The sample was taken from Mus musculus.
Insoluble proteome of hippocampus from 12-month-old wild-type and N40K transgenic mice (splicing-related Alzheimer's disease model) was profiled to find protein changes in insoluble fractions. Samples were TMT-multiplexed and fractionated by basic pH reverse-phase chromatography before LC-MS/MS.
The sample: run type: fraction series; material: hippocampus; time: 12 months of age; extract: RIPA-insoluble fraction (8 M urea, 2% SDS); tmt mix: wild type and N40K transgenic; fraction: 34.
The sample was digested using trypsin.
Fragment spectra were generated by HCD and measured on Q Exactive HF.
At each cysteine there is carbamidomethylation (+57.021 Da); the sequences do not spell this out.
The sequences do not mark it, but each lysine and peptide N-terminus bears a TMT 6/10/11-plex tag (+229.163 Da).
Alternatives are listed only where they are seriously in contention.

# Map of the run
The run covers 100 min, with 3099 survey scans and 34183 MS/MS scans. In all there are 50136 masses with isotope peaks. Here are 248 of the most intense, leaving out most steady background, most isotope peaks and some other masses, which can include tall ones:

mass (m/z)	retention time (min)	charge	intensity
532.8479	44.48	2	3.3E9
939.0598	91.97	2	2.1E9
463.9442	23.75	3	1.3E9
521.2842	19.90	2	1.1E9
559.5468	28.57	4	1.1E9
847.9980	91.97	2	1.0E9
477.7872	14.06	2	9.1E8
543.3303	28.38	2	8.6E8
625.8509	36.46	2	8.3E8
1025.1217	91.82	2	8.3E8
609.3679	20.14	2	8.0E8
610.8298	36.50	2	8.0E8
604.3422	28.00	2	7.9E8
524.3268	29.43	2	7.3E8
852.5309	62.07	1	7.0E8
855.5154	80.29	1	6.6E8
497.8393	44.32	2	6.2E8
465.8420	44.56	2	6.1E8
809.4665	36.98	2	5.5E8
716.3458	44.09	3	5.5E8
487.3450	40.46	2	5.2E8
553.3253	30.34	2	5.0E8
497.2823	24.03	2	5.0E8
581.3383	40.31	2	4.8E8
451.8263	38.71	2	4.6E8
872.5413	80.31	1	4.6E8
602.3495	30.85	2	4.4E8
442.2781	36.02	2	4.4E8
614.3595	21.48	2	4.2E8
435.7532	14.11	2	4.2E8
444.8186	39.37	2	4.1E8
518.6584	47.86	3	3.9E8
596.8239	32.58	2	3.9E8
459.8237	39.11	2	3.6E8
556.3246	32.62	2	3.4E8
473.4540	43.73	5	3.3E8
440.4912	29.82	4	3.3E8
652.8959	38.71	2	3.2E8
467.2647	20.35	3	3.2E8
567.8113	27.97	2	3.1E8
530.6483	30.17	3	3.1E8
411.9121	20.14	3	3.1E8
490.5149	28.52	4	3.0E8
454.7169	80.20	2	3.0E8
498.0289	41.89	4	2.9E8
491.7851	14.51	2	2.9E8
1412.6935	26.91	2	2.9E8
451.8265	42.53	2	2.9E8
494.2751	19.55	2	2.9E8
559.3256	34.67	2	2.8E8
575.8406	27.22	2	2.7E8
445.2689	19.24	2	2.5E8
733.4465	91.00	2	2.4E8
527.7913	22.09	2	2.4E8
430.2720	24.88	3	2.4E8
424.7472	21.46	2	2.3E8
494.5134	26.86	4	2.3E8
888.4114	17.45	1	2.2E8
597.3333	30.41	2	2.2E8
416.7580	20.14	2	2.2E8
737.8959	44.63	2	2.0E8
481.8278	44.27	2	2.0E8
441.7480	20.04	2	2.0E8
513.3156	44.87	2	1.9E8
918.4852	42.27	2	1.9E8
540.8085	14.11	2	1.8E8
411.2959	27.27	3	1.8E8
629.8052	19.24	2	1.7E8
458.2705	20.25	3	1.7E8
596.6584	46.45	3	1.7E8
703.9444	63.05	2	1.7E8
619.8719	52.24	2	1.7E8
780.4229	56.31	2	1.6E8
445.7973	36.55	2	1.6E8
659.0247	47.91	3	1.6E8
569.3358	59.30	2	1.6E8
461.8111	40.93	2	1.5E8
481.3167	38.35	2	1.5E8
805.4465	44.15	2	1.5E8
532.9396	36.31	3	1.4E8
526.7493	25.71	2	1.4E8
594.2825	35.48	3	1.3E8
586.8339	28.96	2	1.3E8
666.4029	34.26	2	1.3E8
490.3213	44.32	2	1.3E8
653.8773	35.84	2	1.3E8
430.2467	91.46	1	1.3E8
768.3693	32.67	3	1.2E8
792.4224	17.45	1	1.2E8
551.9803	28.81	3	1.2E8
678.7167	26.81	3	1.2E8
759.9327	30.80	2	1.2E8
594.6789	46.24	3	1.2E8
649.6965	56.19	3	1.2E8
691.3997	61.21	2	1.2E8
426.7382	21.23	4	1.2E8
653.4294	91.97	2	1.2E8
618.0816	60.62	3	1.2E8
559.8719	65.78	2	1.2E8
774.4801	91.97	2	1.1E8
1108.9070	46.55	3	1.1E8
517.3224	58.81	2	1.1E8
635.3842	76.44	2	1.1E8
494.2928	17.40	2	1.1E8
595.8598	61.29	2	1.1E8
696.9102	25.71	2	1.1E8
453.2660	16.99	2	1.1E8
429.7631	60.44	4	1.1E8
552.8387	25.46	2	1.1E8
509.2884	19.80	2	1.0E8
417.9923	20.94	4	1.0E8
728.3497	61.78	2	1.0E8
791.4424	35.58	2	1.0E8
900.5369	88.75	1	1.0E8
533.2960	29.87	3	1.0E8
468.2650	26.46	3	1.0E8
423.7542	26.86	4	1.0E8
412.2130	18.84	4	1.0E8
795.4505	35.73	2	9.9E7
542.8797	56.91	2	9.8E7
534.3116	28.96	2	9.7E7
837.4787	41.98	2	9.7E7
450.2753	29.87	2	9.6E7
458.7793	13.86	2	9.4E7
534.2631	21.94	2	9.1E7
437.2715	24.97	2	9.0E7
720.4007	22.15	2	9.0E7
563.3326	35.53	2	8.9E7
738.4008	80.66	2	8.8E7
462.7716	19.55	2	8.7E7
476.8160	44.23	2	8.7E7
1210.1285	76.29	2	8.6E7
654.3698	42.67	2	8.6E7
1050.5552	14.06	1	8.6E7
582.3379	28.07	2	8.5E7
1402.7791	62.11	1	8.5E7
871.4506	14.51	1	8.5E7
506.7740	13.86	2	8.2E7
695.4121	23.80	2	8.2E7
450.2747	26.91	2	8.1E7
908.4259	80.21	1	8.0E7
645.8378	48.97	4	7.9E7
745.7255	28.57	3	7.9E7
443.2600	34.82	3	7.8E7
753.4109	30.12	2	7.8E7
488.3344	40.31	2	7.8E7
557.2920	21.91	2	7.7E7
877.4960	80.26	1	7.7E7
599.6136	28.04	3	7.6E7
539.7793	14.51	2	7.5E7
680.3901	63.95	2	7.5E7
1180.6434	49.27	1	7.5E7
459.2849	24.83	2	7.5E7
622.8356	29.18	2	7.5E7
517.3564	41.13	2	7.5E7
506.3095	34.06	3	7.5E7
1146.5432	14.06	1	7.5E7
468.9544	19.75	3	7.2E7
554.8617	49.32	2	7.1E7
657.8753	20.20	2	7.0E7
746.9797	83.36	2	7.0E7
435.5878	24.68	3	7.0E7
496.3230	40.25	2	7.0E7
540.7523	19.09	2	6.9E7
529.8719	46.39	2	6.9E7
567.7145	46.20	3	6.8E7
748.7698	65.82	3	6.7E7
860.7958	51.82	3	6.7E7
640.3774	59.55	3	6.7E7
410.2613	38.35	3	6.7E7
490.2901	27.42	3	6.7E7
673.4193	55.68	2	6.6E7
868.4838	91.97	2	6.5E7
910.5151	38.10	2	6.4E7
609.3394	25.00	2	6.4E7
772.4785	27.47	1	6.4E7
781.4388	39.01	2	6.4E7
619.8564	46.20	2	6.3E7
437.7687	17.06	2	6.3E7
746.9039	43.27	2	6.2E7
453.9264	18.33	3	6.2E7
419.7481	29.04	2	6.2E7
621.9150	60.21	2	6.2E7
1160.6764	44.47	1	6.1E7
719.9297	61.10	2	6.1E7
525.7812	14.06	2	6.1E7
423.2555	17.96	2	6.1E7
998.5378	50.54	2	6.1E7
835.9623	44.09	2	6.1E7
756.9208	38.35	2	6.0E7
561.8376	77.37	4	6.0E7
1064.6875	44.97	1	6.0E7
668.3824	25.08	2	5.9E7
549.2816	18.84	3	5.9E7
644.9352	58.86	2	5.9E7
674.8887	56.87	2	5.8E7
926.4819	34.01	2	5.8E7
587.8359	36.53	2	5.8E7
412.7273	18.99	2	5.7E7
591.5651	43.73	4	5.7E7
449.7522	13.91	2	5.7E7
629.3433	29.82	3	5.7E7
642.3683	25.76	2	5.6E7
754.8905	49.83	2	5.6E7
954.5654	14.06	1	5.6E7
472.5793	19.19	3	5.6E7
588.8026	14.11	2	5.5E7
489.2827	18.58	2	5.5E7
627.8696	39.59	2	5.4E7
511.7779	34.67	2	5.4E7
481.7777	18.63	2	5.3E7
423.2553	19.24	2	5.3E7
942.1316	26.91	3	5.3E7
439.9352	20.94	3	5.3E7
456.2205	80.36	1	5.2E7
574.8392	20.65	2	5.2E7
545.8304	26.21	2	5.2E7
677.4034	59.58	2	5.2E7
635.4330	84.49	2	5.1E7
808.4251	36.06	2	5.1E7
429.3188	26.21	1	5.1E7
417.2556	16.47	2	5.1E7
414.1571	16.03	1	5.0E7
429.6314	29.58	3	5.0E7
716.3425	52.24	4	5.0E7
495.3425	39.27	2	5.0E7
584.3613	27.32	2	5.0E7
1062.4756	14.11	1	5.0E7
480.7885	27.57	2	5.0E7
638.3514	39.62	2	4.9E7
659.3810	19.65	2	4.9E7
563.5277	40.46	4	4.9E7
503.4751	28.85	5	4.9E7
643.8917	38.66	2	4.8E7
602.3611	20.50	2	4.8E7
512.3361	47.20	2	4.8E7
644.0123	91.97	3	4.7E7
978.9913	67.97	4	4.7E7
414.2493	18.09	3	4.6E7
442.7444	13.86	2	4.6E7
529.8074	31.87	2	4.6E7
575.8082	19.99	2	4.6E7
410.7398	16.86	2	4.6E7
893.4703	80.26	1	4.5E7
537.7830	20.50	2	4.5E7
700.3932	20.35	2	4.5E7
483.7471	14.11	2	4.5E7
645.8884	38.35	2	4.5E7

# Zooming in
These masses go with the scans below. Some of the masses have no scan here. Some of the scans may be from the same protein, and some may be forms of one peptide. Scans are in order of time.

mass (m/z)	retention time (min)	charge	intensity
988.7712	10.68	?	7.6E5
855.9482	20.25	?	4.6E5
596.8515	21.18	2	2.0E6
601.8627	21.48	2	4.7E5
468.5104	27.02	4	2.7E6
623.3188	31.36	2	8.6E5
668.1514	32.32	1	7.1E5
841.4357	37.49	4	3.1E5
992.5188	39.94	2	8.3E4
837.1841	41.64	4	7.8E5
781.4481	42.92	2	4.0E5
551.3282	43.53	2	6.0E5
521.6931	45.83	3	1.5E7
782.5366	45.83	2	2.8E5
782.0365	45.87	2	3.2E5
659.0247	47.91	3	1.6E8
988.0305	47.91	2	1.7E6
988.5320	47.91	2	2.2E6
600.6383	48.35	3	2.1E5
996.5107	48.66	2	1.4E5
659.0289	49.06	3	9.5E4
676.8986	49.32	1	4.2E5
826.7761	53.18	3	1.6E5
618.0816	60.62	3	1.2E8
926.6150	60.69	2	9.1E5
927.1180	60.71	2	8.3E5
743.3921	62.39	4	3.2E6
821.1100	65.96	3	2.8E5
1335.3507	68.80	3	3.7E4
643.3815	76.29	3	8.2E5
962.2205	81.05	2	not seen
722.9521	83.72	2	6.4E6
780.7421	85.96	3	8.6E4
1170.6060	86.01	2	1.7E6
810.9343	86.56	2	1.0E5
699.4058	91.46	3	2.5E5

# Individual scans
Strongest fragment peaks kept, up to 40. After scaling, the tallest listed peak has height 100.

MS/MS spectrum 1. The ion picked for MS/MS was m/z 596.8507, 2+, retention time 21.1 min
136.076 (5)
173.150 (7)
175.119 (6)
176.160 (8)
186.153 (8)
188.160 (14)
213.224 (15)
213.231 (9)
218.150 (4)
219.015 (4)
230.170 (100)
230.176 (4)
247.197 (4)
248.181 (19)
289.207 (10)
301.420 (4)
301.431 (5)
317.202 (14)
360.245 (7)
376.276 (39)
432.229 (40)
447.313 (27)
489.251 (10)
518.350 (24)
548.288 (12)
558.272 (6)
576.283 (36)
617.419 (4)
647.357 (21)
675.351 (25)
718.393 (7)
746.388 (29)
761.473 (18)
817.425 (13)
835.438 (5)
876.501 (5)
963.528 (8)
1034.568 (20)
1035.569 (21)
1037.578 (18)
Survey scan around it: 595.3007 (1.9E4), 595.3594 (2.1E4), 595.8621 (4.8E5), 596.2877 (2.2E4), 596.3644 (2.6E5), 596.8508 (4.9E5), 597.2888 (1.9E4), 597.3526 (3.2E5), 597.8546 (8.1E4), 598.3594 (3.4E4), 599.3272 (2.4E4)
Putative peptide: SDGSVAAK [confident, 99%]
Fragment annotation: whole tag = 230.170 | a1 = 289.207 | b1 = 317.202 | y1 = 376.276 | b2 = 432.229 | y2 = 447.313 | b3 = 489.251 | y3 = 518.350 | a4 = 548.288 | b4-H2O = 558.272 | b4 = 576.283 | y4 = 617.419 | a5 = 647.357 | b5 = 675.351 | a6 = 718.393 | b6 = 746.388 | y6 = 761.473 | b7 = 817.425 | y7 = 876.501

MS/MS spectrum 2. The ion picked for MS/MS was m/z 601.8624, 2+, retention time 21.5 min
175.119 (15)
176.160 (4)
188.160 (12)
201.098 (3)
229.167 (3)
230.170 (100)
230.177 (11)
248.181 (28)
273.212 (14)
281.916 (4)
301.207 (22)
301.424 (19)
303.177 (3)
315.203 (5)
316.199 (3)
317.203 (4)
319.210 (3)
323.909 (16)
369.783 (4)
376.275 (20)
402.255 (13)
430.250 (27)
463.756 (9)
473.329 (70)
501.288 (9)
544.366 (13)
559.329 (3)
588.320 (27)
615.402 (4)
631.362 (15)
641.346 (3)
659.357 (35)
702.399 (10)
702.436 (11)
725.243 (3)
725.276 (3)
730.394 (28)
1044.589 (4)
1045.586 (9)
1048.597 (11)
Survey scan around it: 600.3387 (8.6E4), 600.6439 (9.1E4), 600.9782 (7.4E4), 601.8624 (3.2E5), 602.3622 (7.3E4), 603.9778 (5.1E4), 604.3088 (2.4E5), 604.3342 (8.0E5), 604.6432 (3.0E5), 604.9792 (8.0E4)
Putative peptide: AEAASAPK [likely, 65%] or AEAAASPK [unlikely, 5%]
These differ by one swap of neighbours.
Fragment annotation, assuming the first: whole tag = 230.170 | a1 = 273.212 | b1 = 301.207 | y4^2 = 316.199 | y1 = 376.275 | a2 = 402.255 | b2 = 430.250 | y2 = 473.329 | b3 = 501.288 | y3 = 544.366 | a5 = 631.362 | b5-H2O = 641.346 | b5 = 659.357 | a6 = 702.399 | y5 = 702.436 | b6 = 730.394

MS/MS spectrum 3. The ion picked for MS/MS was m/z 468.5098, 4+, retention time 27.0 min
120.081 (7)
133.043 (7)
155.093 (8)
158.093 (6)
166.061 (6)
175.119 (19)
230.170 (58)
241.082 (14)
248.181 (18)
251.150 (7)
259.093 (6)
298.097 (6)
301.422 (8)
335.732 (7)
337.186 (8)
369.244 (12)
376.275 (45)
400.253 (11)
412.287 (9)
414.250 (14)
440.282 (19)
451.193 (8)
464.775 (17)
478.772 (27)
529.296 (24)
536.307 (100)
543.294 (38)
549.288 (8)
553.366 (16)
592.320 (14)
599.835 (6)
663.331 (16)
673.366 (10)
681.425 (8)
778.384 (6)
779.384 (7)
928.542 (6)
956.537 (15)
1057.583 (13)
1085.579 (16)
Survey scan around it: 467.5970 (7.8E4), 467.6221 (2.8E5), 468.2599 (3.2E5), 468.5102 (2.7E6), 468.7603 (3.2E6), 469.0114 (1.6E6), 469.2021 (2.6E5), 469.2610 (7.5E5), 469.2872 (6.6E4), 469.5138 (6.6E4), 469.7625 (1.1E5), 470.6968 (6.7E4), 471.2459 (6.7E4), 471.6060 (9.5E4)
Putative peptide: RALQEEELHCK [confident, 99%]
Fragment annotation: imm(C(cam)) = 133.043 | whole tag = 230.170 | internal EE-H2O = 241.082 | internal LH = 251.150 | internal EE = 259.093 | internal HC = 298.097 | y3^2 = 337.186 | y1 = 376.275 | b5^2 = 414.250 | b2-NH3 = 440.282 | b6^2 = 478.772 | y2 = 536.307 | b7^2 = 543.294 | b3-NH3 = 553.366 | b8^2 = 599.835 | y3 = 673.366 | b4-NH3 = 681.425 | a6 = 928.542 | b6 = 956.537 | a7 = 1057.583 | b7 = 1085.579

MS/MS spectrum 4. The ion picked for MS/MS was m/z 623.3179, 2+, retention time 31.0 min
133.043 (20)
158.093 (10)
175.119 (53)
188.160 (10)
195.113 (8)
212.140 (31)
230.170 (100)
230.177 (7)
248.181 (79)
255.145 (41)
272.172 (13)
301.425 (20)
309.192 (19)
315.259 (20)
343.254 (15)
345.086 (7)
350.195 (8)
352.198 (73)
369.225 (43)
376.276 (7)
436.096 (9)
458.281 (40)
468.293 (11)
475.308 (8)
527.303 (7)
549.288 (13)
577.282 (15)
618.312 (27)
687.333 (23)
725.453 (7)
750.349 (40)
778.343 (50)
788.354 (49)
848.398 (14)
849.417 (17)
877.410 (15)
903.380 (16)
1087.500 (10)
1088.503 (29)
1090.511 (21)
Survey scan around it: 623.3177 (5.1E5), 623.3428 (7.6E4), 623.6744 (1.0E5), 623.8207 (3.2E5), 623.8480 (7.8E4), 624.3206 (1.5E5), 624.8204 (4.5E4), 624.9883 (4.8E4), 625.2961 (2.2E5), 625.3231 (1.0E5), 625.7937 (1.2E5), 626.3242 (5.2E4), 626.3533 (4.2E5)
Putative peptide: IN[Deamidated]CCVPPR [confident, 99%]
Fragment annotation: imm(C(cam)) = 133.043 | y1-NH3 = 158.093 | y1 = 175.119 | internal PP = 195.113 | whole tag = 230.170 | y2-NH3 = 255.145 | y2 = 272.172 | a1 = 315.259 | b1 = 343.254 | y3-NH3 = 352.198 | y3 = 369.225 | internal N[Deamidated]CC = 436.096 | b2 = 458.281 | y4 = 468.293 | b3 = 618.312 | a4 = 750.349 | b4 = 778.343 | y6 = 788.354 | a5 = 849.417 | b5 = 877.410 | y7 = 903.380

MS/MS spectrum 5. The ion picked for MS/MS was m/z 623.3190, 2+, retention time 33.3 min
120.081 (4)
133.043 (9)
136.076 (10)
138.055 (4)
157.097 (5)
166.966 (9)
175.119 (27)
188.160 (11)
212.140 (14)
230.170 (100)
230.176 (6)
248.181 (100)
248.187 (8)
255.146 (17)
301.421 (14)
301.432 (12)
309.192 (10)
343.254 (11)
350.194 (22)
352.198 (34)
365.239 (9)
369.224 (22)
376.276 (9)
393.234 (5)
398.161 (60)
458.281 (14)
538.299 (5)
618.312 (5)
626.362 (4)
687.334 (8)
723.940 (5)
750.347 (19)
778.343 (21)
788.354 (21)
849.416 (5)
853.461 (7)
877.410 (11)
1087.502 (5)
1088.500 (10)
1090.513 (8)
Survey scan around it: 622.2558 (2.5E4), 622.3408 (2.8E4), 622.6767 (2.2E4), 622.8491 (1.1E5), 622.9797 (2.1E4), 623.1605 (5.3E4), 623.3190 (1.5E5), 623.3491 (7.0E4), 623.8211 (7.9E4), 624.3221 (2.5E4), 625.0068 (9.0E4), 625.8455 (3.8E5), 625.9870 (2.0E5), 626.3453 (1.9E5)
Same precursor as scan 4, but 2 min later. Shared peaks include scan 4's b1, b2, b3, b4, b5, y1, y3 and y6.
Putative peptide: IN[Deamidated]CCVPPR [confident, 99%]
Fragment annotation: imm(C(cam)) = 133.043 | y1 = 175.119 | whole tag = 230.170 | y2-NH3 = 255.146 | b1 = 343.254 | y3-NH3 = 352.198 | y3 = 369.224 | b2 = 458.281 | b3 = 618.312 | a4 = 750.347 | b4 = 778.343 | y6 = 788.354 | a5 = 849.416 | b5 = 877.410

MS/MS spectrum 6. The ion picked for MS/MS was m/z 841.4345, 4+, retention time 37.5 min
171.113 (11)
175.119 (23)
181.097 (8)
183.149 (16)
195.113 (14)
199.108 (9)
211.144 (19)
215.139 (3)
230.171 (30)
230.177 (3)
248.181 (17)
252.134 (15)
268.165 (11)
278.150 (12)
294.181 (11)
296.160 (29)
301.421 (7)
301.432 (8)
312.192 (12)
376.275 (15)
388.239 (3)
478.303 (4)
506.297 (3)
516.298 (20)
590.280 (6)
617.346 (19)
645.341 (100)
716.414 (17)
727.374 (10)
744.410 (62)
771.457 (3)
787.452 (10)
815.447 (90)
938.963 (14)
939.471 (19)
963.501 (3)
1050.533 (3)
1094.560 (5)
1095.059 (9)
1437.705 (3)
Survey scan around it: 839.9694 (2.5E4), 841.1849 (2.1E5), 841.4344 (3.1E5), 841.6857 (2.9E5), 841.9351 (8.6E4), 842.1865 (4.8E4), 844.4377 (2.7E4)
Putative peptide: GTQEVAPPTPLTPTSHTANTSPRPVSGM[Oxidation]ER picked at isotope +1 [unlikely, 20%] or GTQEVAPPTPLTPTSHTANTSP[Oxidation]RPVSGMER picked at isotope +1 [unlikely, 5%] or GTQEVAPPTPLTPTSHTANTSPRP[Oxidation]VSGMER picked at isotope +1 [unlikely, 5%] or GTQEVAP[Oxidation]PTPLTPTSHTANTSPRPVSGMER picked at isotope +1 [unlikely, 5%]
The doubt is over which residue is modified.
Fragment annotation, assuming the first: internal VA = 171.113 | y1 = 175.119 | internal PT-H2O = 181.097 | internal PL-CO = 183.149 | internal PP = 195.113 | internal PT = 199.108 | internal PL = 211.144 | internal LT = 215.139 | whole tag = 230.171 | internal VAP = 268.165 | internal PPT-H2O = 278.150 | internal TPL-H2O = 294.181 | internal PPT = 296.160 | internal TPL = 312.192 | b2 = 388.239 | internal PPTPL = 506.297 | b3 = 516.298 | a4 = 617.346 | b4 = 645.341 | a5 = 716.414 | y7-CH4SO = 727.374 | b5 = 744.410 | a6 = 787.452 | b6 = 815.447

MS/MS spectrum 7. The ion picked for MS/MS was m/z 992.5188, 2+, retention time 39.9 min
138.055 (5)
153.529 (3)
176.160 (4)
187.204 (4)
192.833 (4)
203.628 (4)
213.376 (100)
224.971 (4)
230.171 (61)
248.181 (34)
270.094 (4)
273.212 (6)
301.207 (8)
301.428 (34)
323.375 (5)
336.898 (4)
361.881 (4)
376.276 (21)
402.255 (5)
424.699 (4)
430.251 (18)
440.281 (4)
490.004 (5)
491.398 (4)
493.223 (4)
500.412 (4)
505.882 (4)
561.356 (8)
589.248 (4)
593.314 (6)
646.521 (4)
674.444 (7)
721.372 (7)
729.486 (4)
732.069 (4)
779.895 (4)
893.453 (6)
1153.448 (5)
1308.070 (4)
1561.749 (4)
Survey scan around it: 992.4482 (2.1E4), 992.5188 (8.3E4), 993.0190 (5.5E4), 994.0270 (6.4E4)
Putative peptide: AEYQTACEQLGQK [confident, 99%]
Fragment annotation: whole tag = 230.171 | a1 = 273.212 | b1 = 301.207 | y1 = 376.276 | a2 = 402.255 | b2 = 430.251 | y3 = 561.356 | b3 = 593.314 | y4 = 674.444 | b4 = 721.372 | b6 = 893.453

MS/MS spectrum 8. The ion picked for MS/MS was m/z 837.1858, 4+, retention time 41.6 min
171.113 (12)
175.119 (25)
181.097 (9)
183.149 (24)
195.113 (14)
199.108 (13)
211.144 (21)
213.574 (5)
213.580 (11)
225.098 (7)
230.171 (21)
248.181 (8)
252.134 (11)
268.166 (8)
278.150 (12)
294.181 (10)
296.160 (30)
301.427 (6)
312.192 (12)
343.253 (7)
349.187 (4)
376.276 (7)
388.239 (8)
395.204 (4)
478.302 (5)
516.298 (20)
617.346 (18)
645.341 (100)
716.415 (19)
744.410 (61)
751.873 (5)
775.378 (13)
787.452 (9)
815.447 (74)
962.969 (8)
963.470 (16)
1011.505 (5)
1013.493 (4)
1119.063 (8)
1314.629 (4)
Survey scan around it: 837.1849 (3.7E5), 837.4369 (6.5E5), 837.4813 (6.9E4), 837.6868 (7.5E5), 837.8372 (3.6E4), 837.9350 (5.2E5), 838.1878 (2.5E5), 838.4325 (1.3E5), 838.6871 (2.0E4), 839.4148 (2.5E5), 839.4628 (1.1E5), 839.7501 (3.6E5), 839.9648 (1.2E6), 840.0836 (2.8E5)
Putative peptide: GTQEVAPPTPLTPTSHTANTSPRPVSGMER [probable, 90%]
Fragment annotation: internal VA = 171.113 | y1 = 175.119 | internal PT-H2O = 181.097 | internal PL-CO = 183.149 | internal PP = 195.113 | internal PT = 199.108 | internal PL = 211.144 | internal SH = 225.098 | whole tag = 230.171 | internal VAP = 268.166 | internal PPT-H2O = 278.150 | internal TPL-H2O = 294.181 | internal PPT = 296.160 | internal TPL = 312.192 | b2 = 388.239 | b3 = 516.298 | a4 = 617.346 | b4 = 645.341 | a5 = 716.415 | b5 = 744.410 | y14^2 = 751.873 | y7 = 775.378 | a6 = 787.452 | b6 = 815.447 | y18^2 = 962.969 | y18^2 iso1 = 963.470 | y9-NH3 = 1011.505 | y19^2 = 1013.493

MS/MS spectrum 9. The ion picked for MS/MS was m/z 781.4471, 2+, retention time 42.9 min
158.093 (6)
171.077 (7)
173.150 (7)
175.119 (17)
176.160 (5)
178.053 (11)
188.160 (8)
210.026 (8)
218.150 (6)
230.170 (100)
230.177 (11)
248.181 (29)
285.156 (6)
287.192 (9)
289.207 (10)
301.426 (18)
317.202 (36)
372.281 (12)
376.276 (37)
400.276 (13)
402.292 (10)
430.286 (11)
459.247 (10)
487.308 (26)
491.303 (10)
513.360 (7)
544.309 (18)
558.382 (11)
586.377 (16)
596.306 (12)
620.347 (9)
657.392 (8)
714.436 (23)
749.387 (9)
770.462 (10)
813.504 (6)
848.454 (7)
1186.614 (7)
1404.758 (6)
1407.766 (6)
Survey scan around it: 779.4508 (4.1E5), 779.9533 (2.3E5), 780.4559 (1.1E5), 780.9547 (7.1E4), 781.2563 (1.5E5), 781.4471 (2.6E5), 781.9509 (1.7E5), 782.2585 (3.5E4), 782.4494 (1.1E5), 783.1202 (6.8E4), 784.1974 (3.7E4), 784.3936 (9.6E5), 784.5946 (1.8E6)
Putative peptide: SIGVQVEEDK [confident, 99%]
Fragment annotation: whole tag = 230.170 | internal GVQ = 285.156 | a1 = 289.207 | b1 = 317.202 | y1 = 376.276 | a2 = 402.292 | b2 = 430.286 | b3 = 487.308 | y2 = 491.303 | a4 = 558.382 | b4 = 586.377 | y3 = 620.347 | b5 = 714.436 | y4 = 749.387 | b6 = 813.504 | y5 = 848.454 | b9 = 1186.614

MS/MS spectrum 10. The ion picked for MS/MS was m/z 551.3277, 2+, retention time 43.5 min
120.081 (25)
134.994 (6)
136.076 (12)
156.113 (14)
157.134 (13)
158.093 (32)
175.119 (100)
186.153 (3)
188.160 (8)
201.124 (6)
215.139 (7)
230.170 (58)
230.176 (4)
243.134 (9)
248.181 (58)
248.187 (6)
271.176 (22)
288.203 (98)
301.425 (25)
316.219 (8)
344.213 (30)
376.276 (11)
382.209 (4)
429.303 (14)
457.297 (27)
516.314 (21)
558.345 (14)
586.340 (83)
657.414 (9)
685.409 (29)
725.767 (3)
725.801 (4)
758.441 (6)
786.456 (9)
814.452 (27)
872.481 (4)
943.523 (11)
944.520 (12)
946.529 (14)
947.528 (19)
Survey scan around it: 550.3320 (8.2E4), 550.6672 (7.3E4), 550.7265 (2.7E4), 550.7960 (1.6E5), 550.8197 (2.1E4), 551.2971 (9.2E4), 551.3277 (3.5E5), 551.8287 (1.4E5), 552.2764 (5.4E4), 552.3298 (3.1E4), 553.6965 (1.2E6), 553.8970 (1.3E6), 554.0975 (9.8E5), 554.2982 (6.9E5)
Putative peptide: NLEVELR [confident, 98%]
Fragment annotation: y1-NH3 = 158.093 | y1 = 175.119 | internal LE-CO = 215.139 | whole tag = 230.170 | internal LE = 243.134 | y2-NH3 = 271.176 | y2 = 288.203 | a1 = 316.219 | b1 = 344.213 | a2 = 429.303 | b2 = 457.297 | y4 = 516.314 | a3 = 558.345 | b3 = 586.340 | a4 = 657.414 | b4 = 685.409 | y6 = 758.441 | a5 = 786.456 | b5 = 814.452

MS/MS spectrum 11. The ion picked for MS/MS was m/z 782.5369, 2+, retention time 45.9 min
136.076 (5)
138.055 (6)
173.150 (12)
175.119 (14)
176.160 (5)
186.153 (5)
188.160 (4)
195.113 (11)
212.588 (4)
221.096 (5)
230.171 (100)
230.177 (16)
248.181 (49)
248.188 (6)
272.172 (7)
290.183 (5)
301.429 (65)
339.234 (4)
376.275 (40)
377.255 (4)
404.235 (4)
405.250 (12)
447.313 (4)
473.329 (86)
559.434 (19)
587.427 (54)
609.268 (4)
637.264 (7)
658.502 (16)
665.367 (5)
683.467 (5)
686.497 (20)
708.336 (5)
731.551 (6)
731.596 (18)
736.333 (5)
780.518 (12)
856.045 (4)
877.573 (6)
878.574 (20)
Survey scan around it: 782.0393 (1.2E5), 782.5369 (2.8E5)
Putative peptide: KVPPPIPK picked at isotope +1 [confident, 99%]
Fragment annotation: whole tag = 230.171 | y1 = 376.275 | internal PPPI = 405.250 | y2 = 473.329 | a1 = 559.434 | b1 = 587.427 | a2 = 658.502 | y4 = 683.467 | b2 = 686.497 | y5 = 780.518 | y6 = 877.573 | y6 iso1 = 878.574

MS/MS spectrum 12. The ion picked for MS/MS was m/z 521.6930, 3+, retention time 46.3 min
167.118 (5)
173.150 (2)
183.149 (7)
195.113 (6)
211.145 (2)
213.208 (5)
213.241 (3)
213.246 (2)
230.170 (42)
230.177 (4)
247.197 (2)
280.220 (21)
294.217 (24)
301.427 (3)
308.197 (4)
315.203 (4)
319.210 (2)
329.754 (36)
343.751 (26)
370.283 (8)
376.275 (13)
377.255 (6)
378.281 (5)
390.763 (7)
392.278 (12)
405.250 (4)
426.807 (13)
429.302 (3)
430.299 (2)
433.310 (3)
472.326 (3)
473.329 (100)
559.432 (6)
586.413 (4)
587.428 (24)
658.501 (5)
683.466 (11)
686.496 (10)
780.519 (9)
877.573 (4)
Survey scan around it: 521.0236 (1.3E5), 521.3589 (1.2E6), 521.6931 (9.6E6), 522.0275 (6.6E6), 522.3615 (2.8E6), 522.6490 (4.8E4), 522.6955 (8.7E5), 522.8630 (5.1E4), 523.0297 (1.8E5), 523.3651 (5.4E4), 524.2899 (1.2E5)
Putative peptide: KVPPPIPK [confident, 99%]
Fragment annotation: internal PP-CO = 167.118 | internal PI-CO = 183.149 | internal PP = 195.113 | internal PI = 211.145 | whole tag = 230.170 | b1^2 = 294.217 | internal PPI = 308.197 | b2^2 = 343.751 | y1 = 376.275 | y5^2 = 390.763 | b3^2 = 392.278 | internal PPPI = 405.250 | y2 = 473.329 | a1 = 559.432 | y3 = 586.413 | b1 = 587.428 | a2 = 658.501 | y4 = 683.466 | b2 = 686.496 | y5 = 780.519 | y6 = 877.573

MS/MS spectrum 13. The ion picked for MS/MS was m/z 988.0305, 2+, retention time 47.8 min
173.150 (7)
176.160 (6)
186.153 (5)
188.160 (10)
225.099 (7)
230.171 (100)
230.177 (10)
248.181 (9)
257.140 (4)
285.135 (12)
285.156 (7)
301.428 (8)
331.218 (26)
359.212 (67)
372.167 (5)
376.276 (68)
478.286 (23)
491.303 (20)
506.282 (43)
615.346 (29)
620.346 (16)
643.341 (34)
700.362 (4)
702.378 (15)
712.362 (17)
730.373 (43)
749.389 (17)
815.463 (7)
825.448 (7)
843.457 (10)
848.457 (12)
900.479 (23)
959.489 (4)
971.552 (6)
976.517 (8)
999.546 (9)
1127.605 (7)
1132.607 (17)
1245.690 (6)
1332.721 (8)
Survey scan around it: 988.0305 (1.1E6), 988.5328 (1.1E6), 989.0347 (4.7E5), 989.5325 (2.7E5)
Compared with scan 9, the neutral mass is about 413.17 Da heavier. Shared peaks include that scan's y1, y2, y3, y4 and y5. Shifted by that mass: scan 9's b1 to 730.373 (b4 here), b2 to 843.457 (b5 here), b3 to 900.479 (b6 here), b4 to 999.546 (b7 here), b5 to 1127.605 (b8 here).
Putative peptide: EFHSIGVQVEEDK [confident, 99%]
Fragment annotation: internal HS = 225.099 | whole tag = 230.171 | internal FH-CO = 257.140 | internal FH = 285.135 | internal GVQ = 285.156 | a1 = 331.218 | b1 = 359.212 | internal FHS = 372.167 | y1 = 376.276 | a2 = 478.286 | y2 = 491.303 | b2 = 506.282 | a3 = 615.346 | y3 = 620.346 | b3 = 643.341 | a4 = 702.378 | b4-H2O = 712.362 | b4 = 730.373 | y4 = 749.389 | a5 = 815.463 | b5-H2O = 825.448 | b5 = 843.457 | y5 = 848.457 | b6 = 900.479 | y6-NH3 = 959.489 | a7 = 971.552 | y6 = 976.517 | b7 = 999.546 | b8 = 1127.605 | y8 = 1132.607 | y9 = 1245.690 | y10 = 1332.721

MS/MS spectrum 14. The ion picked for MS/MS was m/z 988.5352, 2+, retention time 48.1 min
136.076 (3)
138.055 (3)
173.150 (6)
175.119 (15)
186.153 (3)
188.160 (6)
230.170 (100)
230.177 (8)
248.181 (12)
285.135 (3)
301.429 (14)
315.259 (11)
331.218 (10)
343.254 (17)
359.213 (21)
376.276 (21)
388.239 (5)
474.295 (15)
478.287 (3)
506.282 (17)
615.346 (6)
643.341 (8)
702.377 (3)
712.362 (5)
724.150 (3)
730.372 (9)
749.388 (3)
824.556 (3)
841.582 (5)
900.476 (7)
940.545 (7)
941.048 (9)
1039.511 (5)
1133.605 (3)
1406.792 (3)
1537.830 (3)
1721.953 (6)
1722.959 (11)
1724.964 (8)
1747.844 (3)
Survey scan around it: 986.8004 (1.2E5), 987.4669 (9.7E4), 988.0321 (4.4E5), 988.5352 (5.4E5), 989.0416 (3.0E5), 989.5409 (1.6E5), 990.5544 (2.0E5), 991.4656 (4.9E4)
Putative peptide: EFHSIGVQVEEDK picked at isotope +1 [confident, 98%]
Fragment annotation: whole tag = 230.170 | a1 = 331.218 | b1 = 359.213 | y1 = 376.276 | a2 = 478.287 | b2 = 506.282 | a3 = 615.346 | b3 = 643.341 | a4 = 702.377 | b4-H2O = 712.362 | b4 = 730.372 | y4 = 749.388 | b6 = 900.476

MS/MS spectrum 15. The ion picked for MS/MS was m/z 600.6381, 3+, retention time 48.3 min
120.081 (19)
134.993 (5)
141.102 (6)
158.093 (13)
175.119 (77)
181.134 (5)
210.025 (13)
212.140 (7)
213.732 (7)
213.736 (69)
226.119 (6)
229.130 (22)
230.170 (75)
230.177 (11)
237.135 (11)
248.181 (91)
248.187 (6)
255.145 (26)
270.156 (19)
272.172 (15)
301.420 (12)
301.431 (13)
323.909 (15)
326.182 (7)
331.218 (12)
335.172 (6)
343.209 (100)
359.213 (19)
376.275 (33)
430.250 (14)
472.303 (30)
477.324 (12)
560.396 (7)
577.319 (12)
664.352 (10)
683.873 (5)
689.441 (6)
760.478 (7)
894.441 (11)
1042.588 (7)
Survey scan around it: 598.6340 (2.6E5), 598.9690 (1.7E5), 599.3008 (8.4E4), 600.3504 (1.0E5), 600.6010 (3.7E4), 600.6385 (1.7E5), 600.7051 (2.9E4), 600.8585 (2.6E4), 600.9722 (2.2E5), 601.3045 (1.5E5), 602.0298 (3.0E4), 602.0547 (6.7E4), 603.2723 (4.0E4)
Putative peptide: EAFSTEPRFCAPR picked at isotope +3 [confident, 99%]
Fragment annotation: imm(F) = 120.081 | y1-NH3 = 158.093 | y1 = 175.119 | whole tag = 230.170 | y2-NH3 = 255.145 | y2 = 272.172 | y3-NH3 = 326.182 | a1 = 331.218 | y3 = 343.209 | b1 = 359.213 | b2 = 430.250 | b3 = 577.319 | b4 = 664.352 | b6 = 894.441

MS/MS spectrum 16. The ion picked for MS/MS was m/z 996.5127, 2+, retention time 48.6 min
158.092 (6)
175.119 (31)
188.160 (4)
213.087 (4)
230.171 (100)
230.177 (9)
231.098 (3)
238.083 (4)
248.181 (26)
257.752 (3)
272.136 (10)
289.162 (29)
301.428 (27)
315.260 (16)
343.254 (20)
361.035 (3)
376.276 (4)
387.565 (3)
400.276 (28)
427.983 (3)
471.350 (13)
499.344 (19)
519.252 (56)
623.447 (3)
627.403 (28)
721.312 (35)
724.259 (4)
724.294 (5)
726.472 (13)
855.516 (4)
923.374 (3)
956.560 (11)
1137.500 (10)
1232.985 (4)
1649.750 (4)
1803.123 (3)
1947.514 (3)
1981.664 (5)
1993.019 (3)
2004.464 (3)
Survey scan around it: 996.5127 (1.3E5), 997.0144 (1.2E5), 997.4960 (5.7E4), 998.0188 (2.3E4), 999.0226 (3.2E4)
Putative peptide: IGVQVETISDSDTENR [confident, 99%]
Fragment annotation: y1-NH3 = 158.092 | y1 = 175.119 | internal ET-H2O = 213.087 | whole tag = 230.171 | internal ET = 231.098 | y2-NH3 = 272.136 | y2 = 289.162 | a1 = 315.260 | b1 = 343.254 | b2 = 400.276 | a3 = 471.350 | b3 = 499.344 | y4 = 519.252 | b4 = 627.403 | y6 = 721.312 | b5 = 726.472 | b6 = 855.516 | y8 = 923.374 | b7 = 956.560 | y10 = 1137.500 | y15 = 1649.750

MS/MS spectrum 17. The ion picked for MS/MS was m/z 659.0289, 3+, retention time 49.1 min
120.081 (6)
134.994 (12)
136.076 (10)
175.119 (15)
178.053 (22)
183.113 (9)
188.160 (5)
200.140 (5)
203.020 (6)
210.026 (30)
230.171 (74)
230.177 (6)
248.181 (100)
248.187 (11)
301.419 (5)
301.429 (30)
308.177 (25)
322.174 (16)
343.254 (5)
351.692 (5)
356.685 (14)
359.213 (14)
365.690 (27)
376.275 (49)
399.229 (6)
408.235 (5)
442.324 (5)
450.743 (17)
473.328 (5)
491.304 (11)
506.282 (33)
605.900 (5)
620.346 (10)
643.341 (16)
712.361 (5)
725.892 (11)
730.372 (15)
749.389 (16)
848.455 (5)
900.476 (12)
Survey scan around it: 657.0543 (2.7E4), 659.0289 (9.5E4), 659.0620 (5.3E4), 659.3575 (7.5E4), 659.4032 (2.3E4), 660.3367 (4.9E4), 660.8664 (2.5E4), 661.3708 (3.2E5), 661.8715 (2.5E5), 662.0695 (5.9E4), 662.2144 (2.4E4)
The same neutral mass as scan 13, at another charge. Shared peaks include that scan's b3, b4, b6, y1, y2, y3, y4 and y5.
Putative peptide: EFHSIGVQVEEDK [probable, 90%]
Fragment annotation: imm(F) = 120.081 | whole tag = 230.171 | b3^2 = 322.174 | b4-H2O^2 = 356.685 | b1 = 359.213 | b4^2 = 365.690 | y1 = 376.275 | b6^2 = 450.743 | y2 = 491.304 | b2 = 506.282 | y3 = 620.346 | b3 = 643.341 | b4-H2O = 712.361 | b4 = 730.372 | y4 = 749.389 | y5 = 848.455 | b6 = 900.476

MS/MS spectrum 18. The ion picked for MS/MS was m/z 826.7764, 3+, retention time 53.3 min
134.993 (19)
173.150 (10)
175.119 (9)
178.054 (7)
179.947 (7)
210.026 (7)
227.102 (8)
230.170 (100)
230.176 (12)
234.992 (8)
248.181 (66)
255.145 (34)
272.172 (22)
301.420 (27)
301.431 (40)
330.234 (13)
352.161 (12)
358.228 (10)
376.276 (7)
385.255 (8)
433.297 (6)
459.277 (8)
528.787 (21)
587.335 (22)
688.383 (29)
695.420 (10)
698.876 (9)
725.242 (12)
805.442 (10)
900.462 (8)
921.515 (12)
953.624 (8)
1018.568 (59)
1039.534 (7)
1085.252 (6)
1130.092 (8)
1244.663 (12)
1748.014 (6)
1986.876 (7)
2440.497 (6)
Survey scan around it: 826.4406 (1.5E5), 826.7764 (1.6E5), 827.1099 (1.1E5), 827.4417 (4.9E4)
Putative peptide: QTQTPDRLPEPPEVQM[Oxidation]LPR picked at isotope +1 [possible, 55%] or QTQTPDRLPEP[Oxidation]PEVQMLPR picked at isotope +1 [unlikely, 15%] or QTQTPDRLPEPP[Oxidation]EVQMLPR picked at isotope +1 [unlikely, 15%] or QTQTPDRLP[Oxidation]EPPEVQMLPR picked at isotope +1 [unlikely, 15%]
The doubt is over which residue is modified.
Fragment annotation, assuming the first: y1 = 175.119 | whole tag = 230.170 | y2-NH3 = 255.145 | y2 = 272.172 | a1 = 330.234 | b1 = 358.228 | y3 = 385.255 | b2 = 459.277 | b7^2 = 528.787 | b3 = 587.335 | b4 = 688.383 | y6-CH4SO = 695.420 | b6 = 900.462 | y8-CH4SO = 921.515 | y9-CH4SO = 1018.568 | b7-NH3 = 1039.534 | y11-CH4SO = 1244.663

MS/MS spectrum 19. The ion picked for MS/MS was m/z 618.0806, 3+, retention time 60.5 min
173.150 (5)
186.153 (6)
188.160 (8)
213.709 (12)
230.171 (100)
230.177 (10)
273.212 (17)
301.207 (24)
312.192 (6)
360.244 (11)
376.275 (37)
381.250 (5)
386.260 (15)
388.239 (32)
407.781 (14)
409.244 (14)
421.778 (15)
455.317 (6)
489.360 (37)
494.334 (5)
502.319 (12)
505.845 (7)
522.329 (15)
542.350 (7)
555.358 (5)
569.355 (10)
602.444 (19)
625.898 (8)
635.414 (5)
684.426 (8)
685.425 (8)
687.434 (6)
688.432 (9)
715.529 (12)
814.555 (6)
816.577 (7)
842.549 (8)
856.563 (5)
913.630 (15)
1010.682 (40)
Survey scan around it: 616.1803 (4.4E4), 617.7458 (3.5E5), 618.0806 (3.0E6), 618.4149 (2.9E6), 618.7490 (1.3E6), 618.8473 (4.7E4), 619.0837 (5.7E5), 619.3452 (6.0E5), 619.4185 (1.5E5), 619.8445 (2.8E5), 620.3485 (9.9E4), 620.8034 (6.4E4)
Putative peptide: ASPKPPTLIIK [confident, 99%]
Fragment annotation: whole tag = 230.171 | a1 = 273.212 | b1 = 301.207 | internal PTL = 312.192 | a2 = 360.244 | y1 = 376.275 | b2 = 388.239 | internal PPTL = 409.244 | b4^2 = 421.778 | internal PK = 455.317 | y2 = 489.360 | y7^2 = 505.845 | internal PPTLI = 522.329 | internal SPK = 542.350 | b7^2 = 569.355 | y3 = 602.444 | b8^2 = 625.898 | internal PPTLII = 635.414 | y4 = 715.529 | a4 = 814.555 | y5 = 816.577 | b4 = 842.549 | y6 = 913.630 | y7 = 1010.682

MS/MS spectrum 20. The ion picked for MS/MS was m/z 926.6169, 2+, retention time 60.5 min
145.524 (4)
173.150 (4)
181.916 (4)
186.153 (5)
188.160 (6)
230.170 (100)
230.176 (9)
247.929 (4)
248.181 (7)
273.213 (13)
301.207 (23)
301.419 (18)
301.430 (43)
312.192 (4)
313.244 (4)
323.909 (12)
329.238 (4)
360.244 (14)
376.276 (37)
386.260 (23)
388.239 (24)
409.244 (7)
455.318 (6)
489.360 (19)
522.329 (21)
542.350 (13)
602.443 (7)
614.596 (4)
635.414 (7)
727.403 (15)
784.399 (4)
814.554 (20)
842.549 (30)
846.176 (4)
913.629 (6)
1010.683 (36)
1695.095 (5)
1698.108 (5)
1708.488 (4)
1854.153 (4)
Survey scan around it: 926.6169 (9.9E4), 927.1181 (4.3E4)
Same neutral mass as scan 19, at another charge and at about the same time. Recurring here: scan 19's b1, b2, b4, y1, y2, y3, y6 and y7.
Putative peptide: ASPKPPTLIIK [confident, 99%]
Fragment annotation: whole tag = 230.170 | a1 = 273.213 | b1 = 301.207 | internal PTL = 312.192 | a2 = 360.244 | y1 = 376.276 | b2 = 388.239 | internal PPTL = 409.244 | y2 = 489.360 | internal PPTLI = 522.329 | internal SPK = 542.350 | y3 = 602.443 | internal PPTLII = 635.414 | a4 = 814.554 | b4 = 842.549 | y6 = 913.629 | y7 = 1010.683

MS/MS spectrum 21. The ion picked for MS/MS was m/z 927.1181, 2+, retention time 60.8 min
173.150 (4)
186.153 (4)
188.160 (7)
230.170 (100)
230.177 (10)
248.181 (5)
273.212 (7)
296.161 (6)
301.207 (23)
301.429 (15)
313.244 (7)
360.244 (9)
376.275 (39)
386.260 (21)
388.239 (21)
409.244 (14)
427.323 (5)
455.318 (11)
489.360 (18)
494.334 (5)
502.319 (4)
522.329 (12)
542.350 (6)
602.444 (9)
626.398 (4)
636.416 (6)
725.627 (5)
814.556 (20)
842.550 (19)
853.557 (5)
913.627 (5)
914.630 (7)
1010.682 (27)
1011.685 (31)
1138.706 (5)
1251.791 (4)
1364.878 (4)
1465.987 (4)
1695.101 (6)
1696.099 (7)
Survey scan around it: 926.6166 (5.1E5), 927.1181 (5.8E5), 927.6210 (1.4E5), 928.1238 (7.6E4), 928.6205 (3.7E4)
Putative peptide: ASPKPPTLIIK picked at isotope +1 [confident, 99%]
Fragment annotation: whole tag = 230.170 | a1 = 273.212 | internal PPT = 296.161 | b1 = 301.207 | a2 = 360.244 | y1 = 376.275 | b2 = 388.239 | internal PPTL = 409.244 | y2 = 489.360 | internal PPTLI = 522.329 | internal SPK = 542.350 | y3 = 602.444 | a4 = 814.556 | b4 = 842.550 | y6 = 913.627 | y6 iso1 = 914.630 | y7 = 1010.682 | y7 iso1 = 1011.685

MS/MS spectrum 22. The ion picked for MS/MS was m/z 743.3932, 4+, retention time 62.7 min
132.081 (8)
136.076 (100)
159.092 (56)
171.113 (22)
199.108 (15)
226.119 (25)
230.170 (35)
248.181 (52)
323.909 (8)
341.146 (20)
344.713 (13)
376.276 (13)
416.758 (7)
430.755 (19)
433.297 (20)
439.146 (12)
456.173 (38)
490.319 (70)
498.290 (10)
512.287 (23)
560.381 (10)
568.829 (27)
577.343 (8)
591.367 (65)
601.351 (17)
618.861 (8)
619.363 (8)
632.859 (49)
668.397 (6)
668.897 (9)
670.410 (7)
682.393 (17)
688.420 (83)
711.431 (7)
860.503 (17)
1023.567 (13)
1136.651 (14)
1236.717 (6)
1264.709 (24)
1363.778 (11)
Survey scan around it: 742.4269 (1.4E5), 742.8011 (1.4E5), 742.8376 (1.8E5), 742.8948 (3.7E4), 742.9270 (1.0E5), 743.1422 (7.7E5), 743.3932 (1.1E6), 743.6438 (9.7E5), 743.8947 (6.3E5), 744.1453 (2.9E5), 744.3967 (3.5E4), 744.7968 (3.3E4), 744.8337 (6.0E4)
Putative peptide: ARTYHYLQVPQDDWGGYPTGGK picked at isotope +3 [possible, 60%]
Fragment annotation: imm(Y) = 136.076 | imm(W) = 159.092 | internal PT-CO = 171.113 | internal PT = 199.108 | internal PQ = 226.119 | whole tag = 230.170 | internal PQD = 341.146 | y5^2 = 344.713 | y1 = 376.276 | y2 = 433.297 | internal PQDD = 456.173 | y3 = 490.319 | y4 = 591.367 | y5-H2O = 670.410 | y5 = 688.420

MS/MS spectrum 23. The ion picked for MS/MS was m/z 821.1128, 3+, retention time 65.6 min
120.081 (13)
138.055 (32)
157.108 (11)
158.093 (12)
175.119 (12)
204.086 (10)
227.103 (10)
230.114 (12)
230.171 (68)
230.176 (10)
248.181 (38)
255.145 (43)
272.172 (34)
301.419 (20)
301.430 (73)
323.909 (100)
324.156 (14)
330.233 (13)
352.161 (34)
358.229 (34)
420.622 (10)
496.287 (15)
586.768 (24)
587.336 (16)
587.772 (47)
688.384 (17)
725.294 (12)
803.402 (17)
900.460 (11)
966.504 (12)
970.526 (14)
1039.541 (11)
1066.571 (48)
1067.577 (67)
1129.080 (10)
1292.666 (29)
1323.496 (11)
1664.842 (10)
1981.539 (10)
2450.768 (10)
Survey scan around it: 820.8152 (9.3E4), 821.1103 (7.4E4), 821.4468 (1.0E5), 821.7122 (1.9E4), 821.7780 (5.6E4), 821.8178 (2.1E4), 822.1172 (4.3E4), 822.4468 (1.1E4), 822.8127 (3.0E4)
Putative peptide: QTQTPDRLPEPPEVQMLPR [probable, 90%]
Fragment annotation: y1-H2O = 157.108 | y1-NH3 = 158.093 | y1 = 175.119 | whole tag = 230.171 | y2-NH3 = 255.145 | y2 = 272.172 | internal PEP = 324.156 | a1 = 330.233 | b1 = 358.229 | internal RLPE = 496.287 | b3 = 587.336 | b4 = 688.384 | b6 = 900.460 | b7-NH3 = 1039.541 | y9 = 1066.571 | y11 = 1292.666

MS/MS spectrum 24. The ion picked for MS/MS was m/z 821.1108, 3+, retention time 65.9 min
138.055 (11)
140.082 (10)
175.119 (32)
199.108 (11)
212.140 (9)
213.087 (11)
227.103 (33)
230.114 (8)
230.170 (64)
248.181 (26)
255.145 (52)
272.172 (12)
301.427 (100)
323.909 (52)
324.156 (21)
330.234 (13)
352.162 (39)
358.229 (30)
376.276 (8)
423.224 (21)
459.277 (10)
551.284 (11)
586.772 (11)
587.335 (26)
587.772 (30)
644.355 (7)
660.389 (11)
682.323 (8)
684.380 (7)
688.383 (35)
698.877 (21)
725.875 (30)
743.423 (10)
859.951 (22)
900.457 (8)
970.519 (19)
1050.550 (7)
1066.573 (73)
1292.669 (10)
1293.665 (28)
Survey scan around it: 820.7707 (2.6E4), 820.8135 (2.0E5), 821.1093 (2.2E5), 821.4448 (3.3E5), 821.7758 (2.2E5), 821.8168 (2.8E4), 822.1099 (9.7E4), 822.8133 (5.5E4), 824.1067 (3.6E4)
The same precursor as scan 23 and at about the same time. The peaks in common include scan 23's b1, b3, b4, b6, y1, y2, y9 and y11.
Putative peptide: QTQTPDRLPEPPEVQMLPR [confident, 99%]
Fragment annotation: y1 = 175.119 | whole tag = 230.170 | y2-NH3 = 255.145 | y2 = 272.172 | internal PEP = 324.156 | a1 = 330.234 | b1 = 358.229 | internal PPEV = 423.224 | b2 = 459.277 | internal PPEVQ = 551.284 | b3 = 587.335 | y5 = 644.355 | a4 = 660.389 | internal PPEVQM = 682.323 | b4 = 688.383 | y6 = 743.423 | b13^2 = 859.951 | b6 = 900.457 | y9 = 1066.573 | y11 = 1292.669

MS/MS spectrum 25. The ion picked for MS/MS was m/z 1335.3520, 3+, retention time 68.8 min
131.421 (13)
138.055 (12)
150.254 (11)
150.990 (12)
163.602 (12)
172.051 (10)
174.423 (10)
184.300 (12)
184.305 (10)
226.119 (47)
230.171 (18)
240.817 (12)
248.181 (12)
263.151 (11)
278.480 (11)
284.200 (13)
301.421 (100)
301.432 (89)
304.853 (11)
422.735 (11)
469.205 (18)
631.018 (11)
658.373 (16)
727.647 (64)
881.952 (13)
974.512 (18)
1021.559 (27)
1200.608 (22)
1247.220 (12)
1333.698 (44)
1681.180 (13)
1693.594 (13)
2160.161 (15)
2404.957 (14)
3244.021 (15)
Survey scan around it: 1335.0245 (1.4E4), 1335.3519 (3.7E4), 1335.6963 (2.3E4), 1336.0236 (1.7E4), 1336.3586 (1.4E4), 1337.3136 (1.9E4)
Putative peptide: QAQTQTSPEHLAPQQDQVEPQVPSQPPWQLQPR picked at isotope +1 [possible, 55%]
Fragment annotation: whole tag = 230.171 | b4 = 658.373 | b7 = 974.512 | y8 = 1021.559 | b9 = 1200.608 | y11 = 1333.698

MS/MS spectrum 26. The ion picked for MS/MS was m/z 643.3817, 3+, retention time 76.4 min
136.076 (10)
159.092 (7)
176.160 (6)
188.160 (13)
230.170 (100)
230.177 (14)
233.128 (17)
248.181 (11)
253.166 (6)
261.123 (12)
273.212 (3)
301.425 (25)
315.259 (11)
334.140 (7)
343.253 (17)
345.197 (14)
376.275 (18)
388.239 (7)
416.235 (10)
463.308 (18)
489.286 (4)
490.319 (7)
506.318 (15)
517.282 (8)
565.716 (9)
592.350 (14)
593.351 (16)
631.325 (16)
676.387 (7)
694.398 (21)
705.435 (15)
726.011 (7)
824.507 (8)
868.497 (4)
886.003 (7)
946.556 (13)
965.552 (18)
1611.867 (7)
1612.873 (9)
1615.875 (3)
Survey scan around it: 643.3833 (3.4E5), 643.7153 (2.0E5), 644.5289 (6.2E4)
Putative peptide: LYSTIRPYLESK [confident, 99%]
Fragment annotation: imm(Y) = 136.076 | whole tag = 230.170 | a1 = 315.259 | b1 = 343.253 | y1 = 376.275 | y2 = 463.308 | b2 = 506.318 | y3 = 592.350 | b3 = 593.351 | b4-H2O = 676.387 | b4 = 694.398 | y4 = 705.435 | y5 = 868.497 | b6-NH3 = 946.556 | y6 = 965.552

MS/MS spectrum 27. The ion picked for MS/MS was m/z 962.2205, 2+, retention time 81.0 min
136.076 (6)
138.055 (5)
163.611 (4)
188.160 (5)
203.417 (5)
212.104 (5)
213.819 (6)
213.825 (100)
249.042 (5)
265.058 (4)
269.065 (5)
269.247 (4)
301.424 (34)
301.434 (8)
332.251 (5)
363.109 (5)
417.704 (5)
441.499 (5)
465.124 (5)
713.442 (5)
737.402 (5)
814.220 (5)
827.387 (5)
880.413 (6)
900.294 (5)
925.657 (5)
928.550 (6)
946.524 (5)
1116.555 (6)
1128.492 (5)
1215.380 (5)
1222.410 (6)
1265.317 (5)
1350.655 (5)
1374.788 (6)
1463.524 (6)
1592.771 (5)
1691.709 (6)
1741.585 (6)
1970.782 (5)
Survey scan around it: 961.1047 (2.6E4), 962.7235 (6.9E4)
Putative peptide: unidentified

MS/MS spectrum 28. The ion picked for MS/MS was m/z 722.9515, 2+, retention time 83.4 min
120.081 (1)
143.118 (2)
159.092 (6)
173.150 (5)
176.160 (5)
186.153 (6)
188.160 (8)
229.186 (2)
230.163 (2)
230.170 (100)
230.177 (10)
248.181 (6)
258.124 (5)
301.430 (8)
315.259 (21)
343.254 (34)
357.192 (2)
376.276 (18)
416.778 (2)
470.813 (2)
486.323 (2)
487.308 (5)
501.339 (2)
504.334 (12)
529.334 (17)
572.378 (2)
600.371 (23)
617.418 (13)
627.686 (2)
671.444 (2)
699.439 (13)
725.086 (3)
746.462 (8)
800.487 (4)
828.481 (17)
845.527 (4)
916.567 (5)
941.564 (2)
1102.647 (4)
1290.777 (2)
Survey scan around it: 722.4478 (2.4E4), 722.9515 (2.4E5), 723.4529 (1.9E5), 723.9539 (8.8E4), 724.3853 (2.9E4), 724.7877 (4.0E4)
Putative peptide: LWAVELQK [confident, 99%]
Fragment annotation: imm(W) = 159.092 | whole tag = 230.170 | internal WA = 258.124 | a1 = 315.259 | b1 = 343.254 | internal WAV = 357.192 | y1 = 376.276 | y2-H2O = 486.323 | y2-NH3 = 487.308 | a2 = 501.339 | y2 = 504.334 | b2 = 529.334 | a3 = 572.378 | b3 = 600.371 | y3 = 617.418 | a4 = 671.444 | b4 = 699.439 | y4 = 746.462 | a5 = 800.487 | b5 = 828.481 | y5 = 845.527 | y6 = 916.567 | b6 = 941.564 | y7 = 1102.647

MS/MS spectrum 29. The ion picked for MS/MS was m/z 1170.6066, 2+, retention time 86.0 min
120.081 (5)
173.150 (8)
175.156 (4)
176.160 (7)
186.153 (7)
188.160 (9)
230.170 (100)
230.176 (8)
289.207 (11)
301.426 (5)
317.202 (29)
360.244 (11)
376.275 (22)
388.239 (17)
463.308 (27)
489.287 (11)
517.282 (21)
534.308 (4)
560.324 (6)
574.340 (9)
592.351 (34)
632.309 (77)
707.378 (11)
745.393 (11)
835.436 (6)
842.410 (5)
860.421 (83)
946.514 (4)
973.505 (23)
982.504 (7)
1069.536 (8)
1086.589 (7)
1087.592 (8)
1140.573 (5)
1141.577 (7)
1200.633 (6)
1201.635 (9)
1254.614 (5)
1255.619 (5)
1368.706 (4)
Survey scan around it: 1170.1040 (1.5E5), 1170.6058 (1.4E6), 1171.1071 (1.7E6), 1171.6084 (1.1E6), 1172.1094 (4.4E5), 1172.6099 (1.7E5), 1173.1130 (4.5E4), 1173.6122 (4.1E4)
Putative peptide: SAEDLDLLNASFQDESK [confident, 99%]
Fragment annotation: imm(F) = 120.081 | whole tag = 230.170 | a1 = 289.207 | b1 = 317.202 | a2 = 360.244 | y1 = 376.275 | b2 = 388.239 | y2 = 463.308 | a3 = 489.287 | b3 = 517.282 | y3-H2O = 574.340 | y3 = 592.351 | b4 = 632.309 | y4 = 707.378 | b5 = 745.393 | y5 = 835.436 | b6-H2O = 842.410 | b6 = 860.421 | b7 = 973.505 | y6 = 982.504 | y7 = 1069.536 | b8 = 1086.589 | b8 iso1 = 1087.592 | y8 = 1140.573 | y8 iso1 = 1141.577 | b9 = 1200.633 | b9 iso1 = 1201.635 | y9 = 1254.614 | y9 iso1 = 1255.619

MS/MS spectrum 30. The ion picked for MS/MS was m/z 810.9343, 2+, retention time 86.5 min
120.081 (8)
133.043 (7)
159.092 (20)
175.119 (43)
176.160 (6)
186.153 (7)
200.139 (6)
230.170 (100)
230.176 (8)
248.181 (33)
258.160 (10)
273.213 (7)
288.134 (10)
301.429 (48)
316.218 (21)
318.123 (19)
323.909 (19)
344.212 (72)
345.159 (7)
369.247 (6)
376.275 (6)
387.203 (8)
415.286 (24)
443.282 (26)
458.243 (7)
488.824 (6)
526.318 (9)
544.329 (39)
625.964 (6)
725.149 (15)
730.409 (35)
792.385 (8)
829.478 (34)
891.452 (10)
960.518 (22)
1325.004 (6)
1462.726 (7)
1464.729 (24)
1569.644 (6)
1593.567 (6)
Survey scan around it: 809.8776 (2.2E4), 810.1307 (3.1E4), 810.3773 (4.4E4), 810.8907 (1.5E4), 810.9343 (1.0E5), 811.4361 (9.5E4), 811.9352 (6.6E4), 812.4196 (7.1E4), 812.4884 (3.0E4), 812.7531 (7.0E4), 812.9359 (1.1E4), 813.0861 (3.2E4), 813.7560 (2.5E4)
Putative peptide: NVTWVMVNLCR [confident, 99%]
Fragment annotation: imm(C(cam)) = 133.043 | imm(W) = 159.092 | y1 = 175.119 | whole tag = 230.170 | internal TW = 288.134 | a1 = 316.218 | y2-NH3 = 318.123 | b1 = 344.212 | internal MVN = 345.159 | internal VTW = 387.203 | a2 = 415.286 | b2 = 443.282 | internal MVNL = 458.243 | b3-H2O = 526.318 | b3 = 544.329 | b4 = 730.409 | y6 = 792.385 | b5 = 829.478 | y7 = 891.452 | b6 = 960.518

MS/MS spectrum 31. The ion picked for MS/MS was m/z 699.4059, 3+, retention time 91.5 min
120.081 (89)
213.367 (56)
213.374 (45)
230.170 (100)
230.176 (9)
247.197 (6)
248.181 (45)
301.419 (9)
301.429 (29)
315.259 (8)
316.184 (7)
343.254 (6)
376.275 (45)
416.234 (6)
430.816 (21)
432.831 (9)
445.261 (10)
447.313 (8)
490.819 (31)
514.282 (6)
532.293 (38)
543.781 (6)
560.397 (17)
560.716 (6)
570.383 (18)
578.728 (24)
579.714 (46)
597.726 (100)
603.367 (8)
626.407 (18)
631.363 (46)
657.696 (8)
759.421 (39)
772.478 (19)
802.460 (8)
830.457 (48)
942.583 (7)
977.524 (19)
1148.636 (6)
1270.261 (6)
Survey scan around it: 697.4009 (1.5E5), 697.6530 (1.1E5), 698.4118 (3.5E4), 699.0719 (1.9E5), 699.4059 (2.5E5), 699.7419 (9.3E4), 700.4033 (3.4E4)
Putative peptide: TNSVQAFLGLEM[Oxidation]LAK [probable, 90%]
Fragment annotation: imm(F) = 120.081 | whole tag = 230.170 | y1 = 376.275 | b2 = 445.261 | y2 = 447.313 | b3-H2O = 514.282 | b3 = 532.293 | y3 = 560.397 | a4 = 603.367 | b4 = 631.363 | b5 = 759.421 | y5-CH4SO = 772.478 | a6 = 802.460 | b6 = 830.457 | y7-CH4SO = 942.583 | b7 = 977.524

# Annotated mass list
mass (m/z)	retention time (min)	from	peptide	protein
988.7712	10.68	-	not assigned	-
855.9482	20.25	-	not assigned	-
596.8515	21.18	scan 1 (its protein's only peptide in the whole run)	SDGSVAAK	Dgkg (rests on one peptide)
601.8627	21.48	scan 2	AEAASAPK (uncertain)	-
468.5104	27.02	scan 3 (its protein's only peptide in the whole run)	RALQEEELHCK	Cep128 (rests on one peptide)
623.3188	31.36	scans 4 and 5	IN[Deamidated]CCVPPR	Dlgap3
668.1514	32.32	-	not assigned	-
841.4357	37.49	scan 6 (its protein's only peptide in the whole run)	GTQEVAPPTPLTPTSHTANTSPRPVSGM[Oxidation]ER picked at isotope +1 (only a guess)	Csnk1d, if the peptide is right (rests on one peptide)
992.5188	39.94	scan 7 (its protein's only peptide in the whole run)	AEYQTACEQLGQK	Sulf2 (rests on one peptide)
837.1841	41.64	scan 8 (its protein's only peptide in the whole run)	GTQEVAPPTPLTPTSHTANTSPRPVSGMER	Csnk1d (rests on one peptide)
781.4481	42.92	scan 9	SIGVQVEEDK	Dlgap3
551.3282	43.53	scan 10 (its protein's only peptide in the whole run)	NLEVELR	Ift81 (rests on one peptide)
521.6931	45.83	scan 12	KVPPPIPK	Dlgap3
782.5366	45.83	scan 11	KVPPPIPK picked at isotope +1	Dlgap3
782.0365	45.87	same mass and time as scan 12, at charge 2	KVPPPIPK	Dlgap3
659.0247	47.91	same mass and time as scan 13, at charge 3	EFHSIGVQVEEDK	Dlgap3
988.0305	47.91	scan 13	EFHSIGVQVEEDK	Dlgap3
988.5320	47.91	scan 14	EFHSIGVQVEEDK picked at isotope +1	Dlgap3
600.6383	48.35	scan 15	EAFSTEPRFCAPR picked at isotope +3	Dlgap3
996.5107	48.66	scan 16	IGVQVETISDSDTENR	Dlgap3
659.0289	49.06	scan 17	EFHSIGVQVEEDK	Dlgap3
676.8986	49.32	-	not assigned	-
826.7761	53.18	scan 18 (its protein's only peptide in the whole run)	QTQTPDRLPEPPEVQM[Oxidation]LPR picked at isotope +1 (site uncertain)	Ciz1 (rests on one peptide)
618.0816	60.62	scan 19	ASPKPPTLIIK	Dlgap3
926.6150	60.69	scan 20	ASPKPPTLIIK	Dlgap3
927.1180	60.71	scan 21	ASPKPPTLIIK picked at isotope +1	Dlgap3
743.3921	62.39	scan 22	ARTYHYLQVPQDDWGGYPTGGK picked at isotope +3 (uncertain)	Dlgap3, if the peptide is right
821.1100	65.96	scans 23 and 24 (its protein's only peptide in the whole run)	QTQTPDRLPEPPEVQMLPR	Ciz1 (rests on one peptide)
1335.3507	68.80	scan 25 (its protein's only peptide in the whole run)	QAQTQTSPEHLAPQQDQVEPQVPSQPPWQLQPR picked at isotope +1 (uncertain)	Ciz1, if the peptide is right (rests on one peptide)
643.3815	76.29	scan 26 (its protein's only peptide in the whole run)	LYSTIRPYLESK	Rrp12 (rests on one peptide)
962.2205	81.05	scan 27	not assigned	-
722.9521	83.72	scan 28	LWAVELQK	Synj1
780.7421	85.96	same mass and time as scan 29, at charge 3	SAEDLDLLNASFQDESK	Synj1
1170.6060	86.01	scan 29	SAEDLDLLNASFQDESK	Synj1
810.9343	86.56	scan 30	NVTWVMVNLCR	Kpna4
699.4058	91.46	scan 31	TNSVQAFLGLEM[Oxidation]LAK	Synj1

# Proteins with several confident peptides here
- Scans 4, 5, 9, 11, 12, 13, 14, 15, 16, 17, 19, 20 and 21: 7 peptides of Disks large-associated protein 3 (Dlgap3, Q6PFD5). These scans cover residues 39-51, 435-442, 602-612, 633-648, 652-664 and 909-916 of its 977 residues. Scan 22 may belong here too.
- Scans 28, 29 and 31: 3 peptides of Synaptojanin-1 (Synj1, Q8CHC4). These scans cover residues 390-404, 610-617 and 820-836 of its 1574 residues.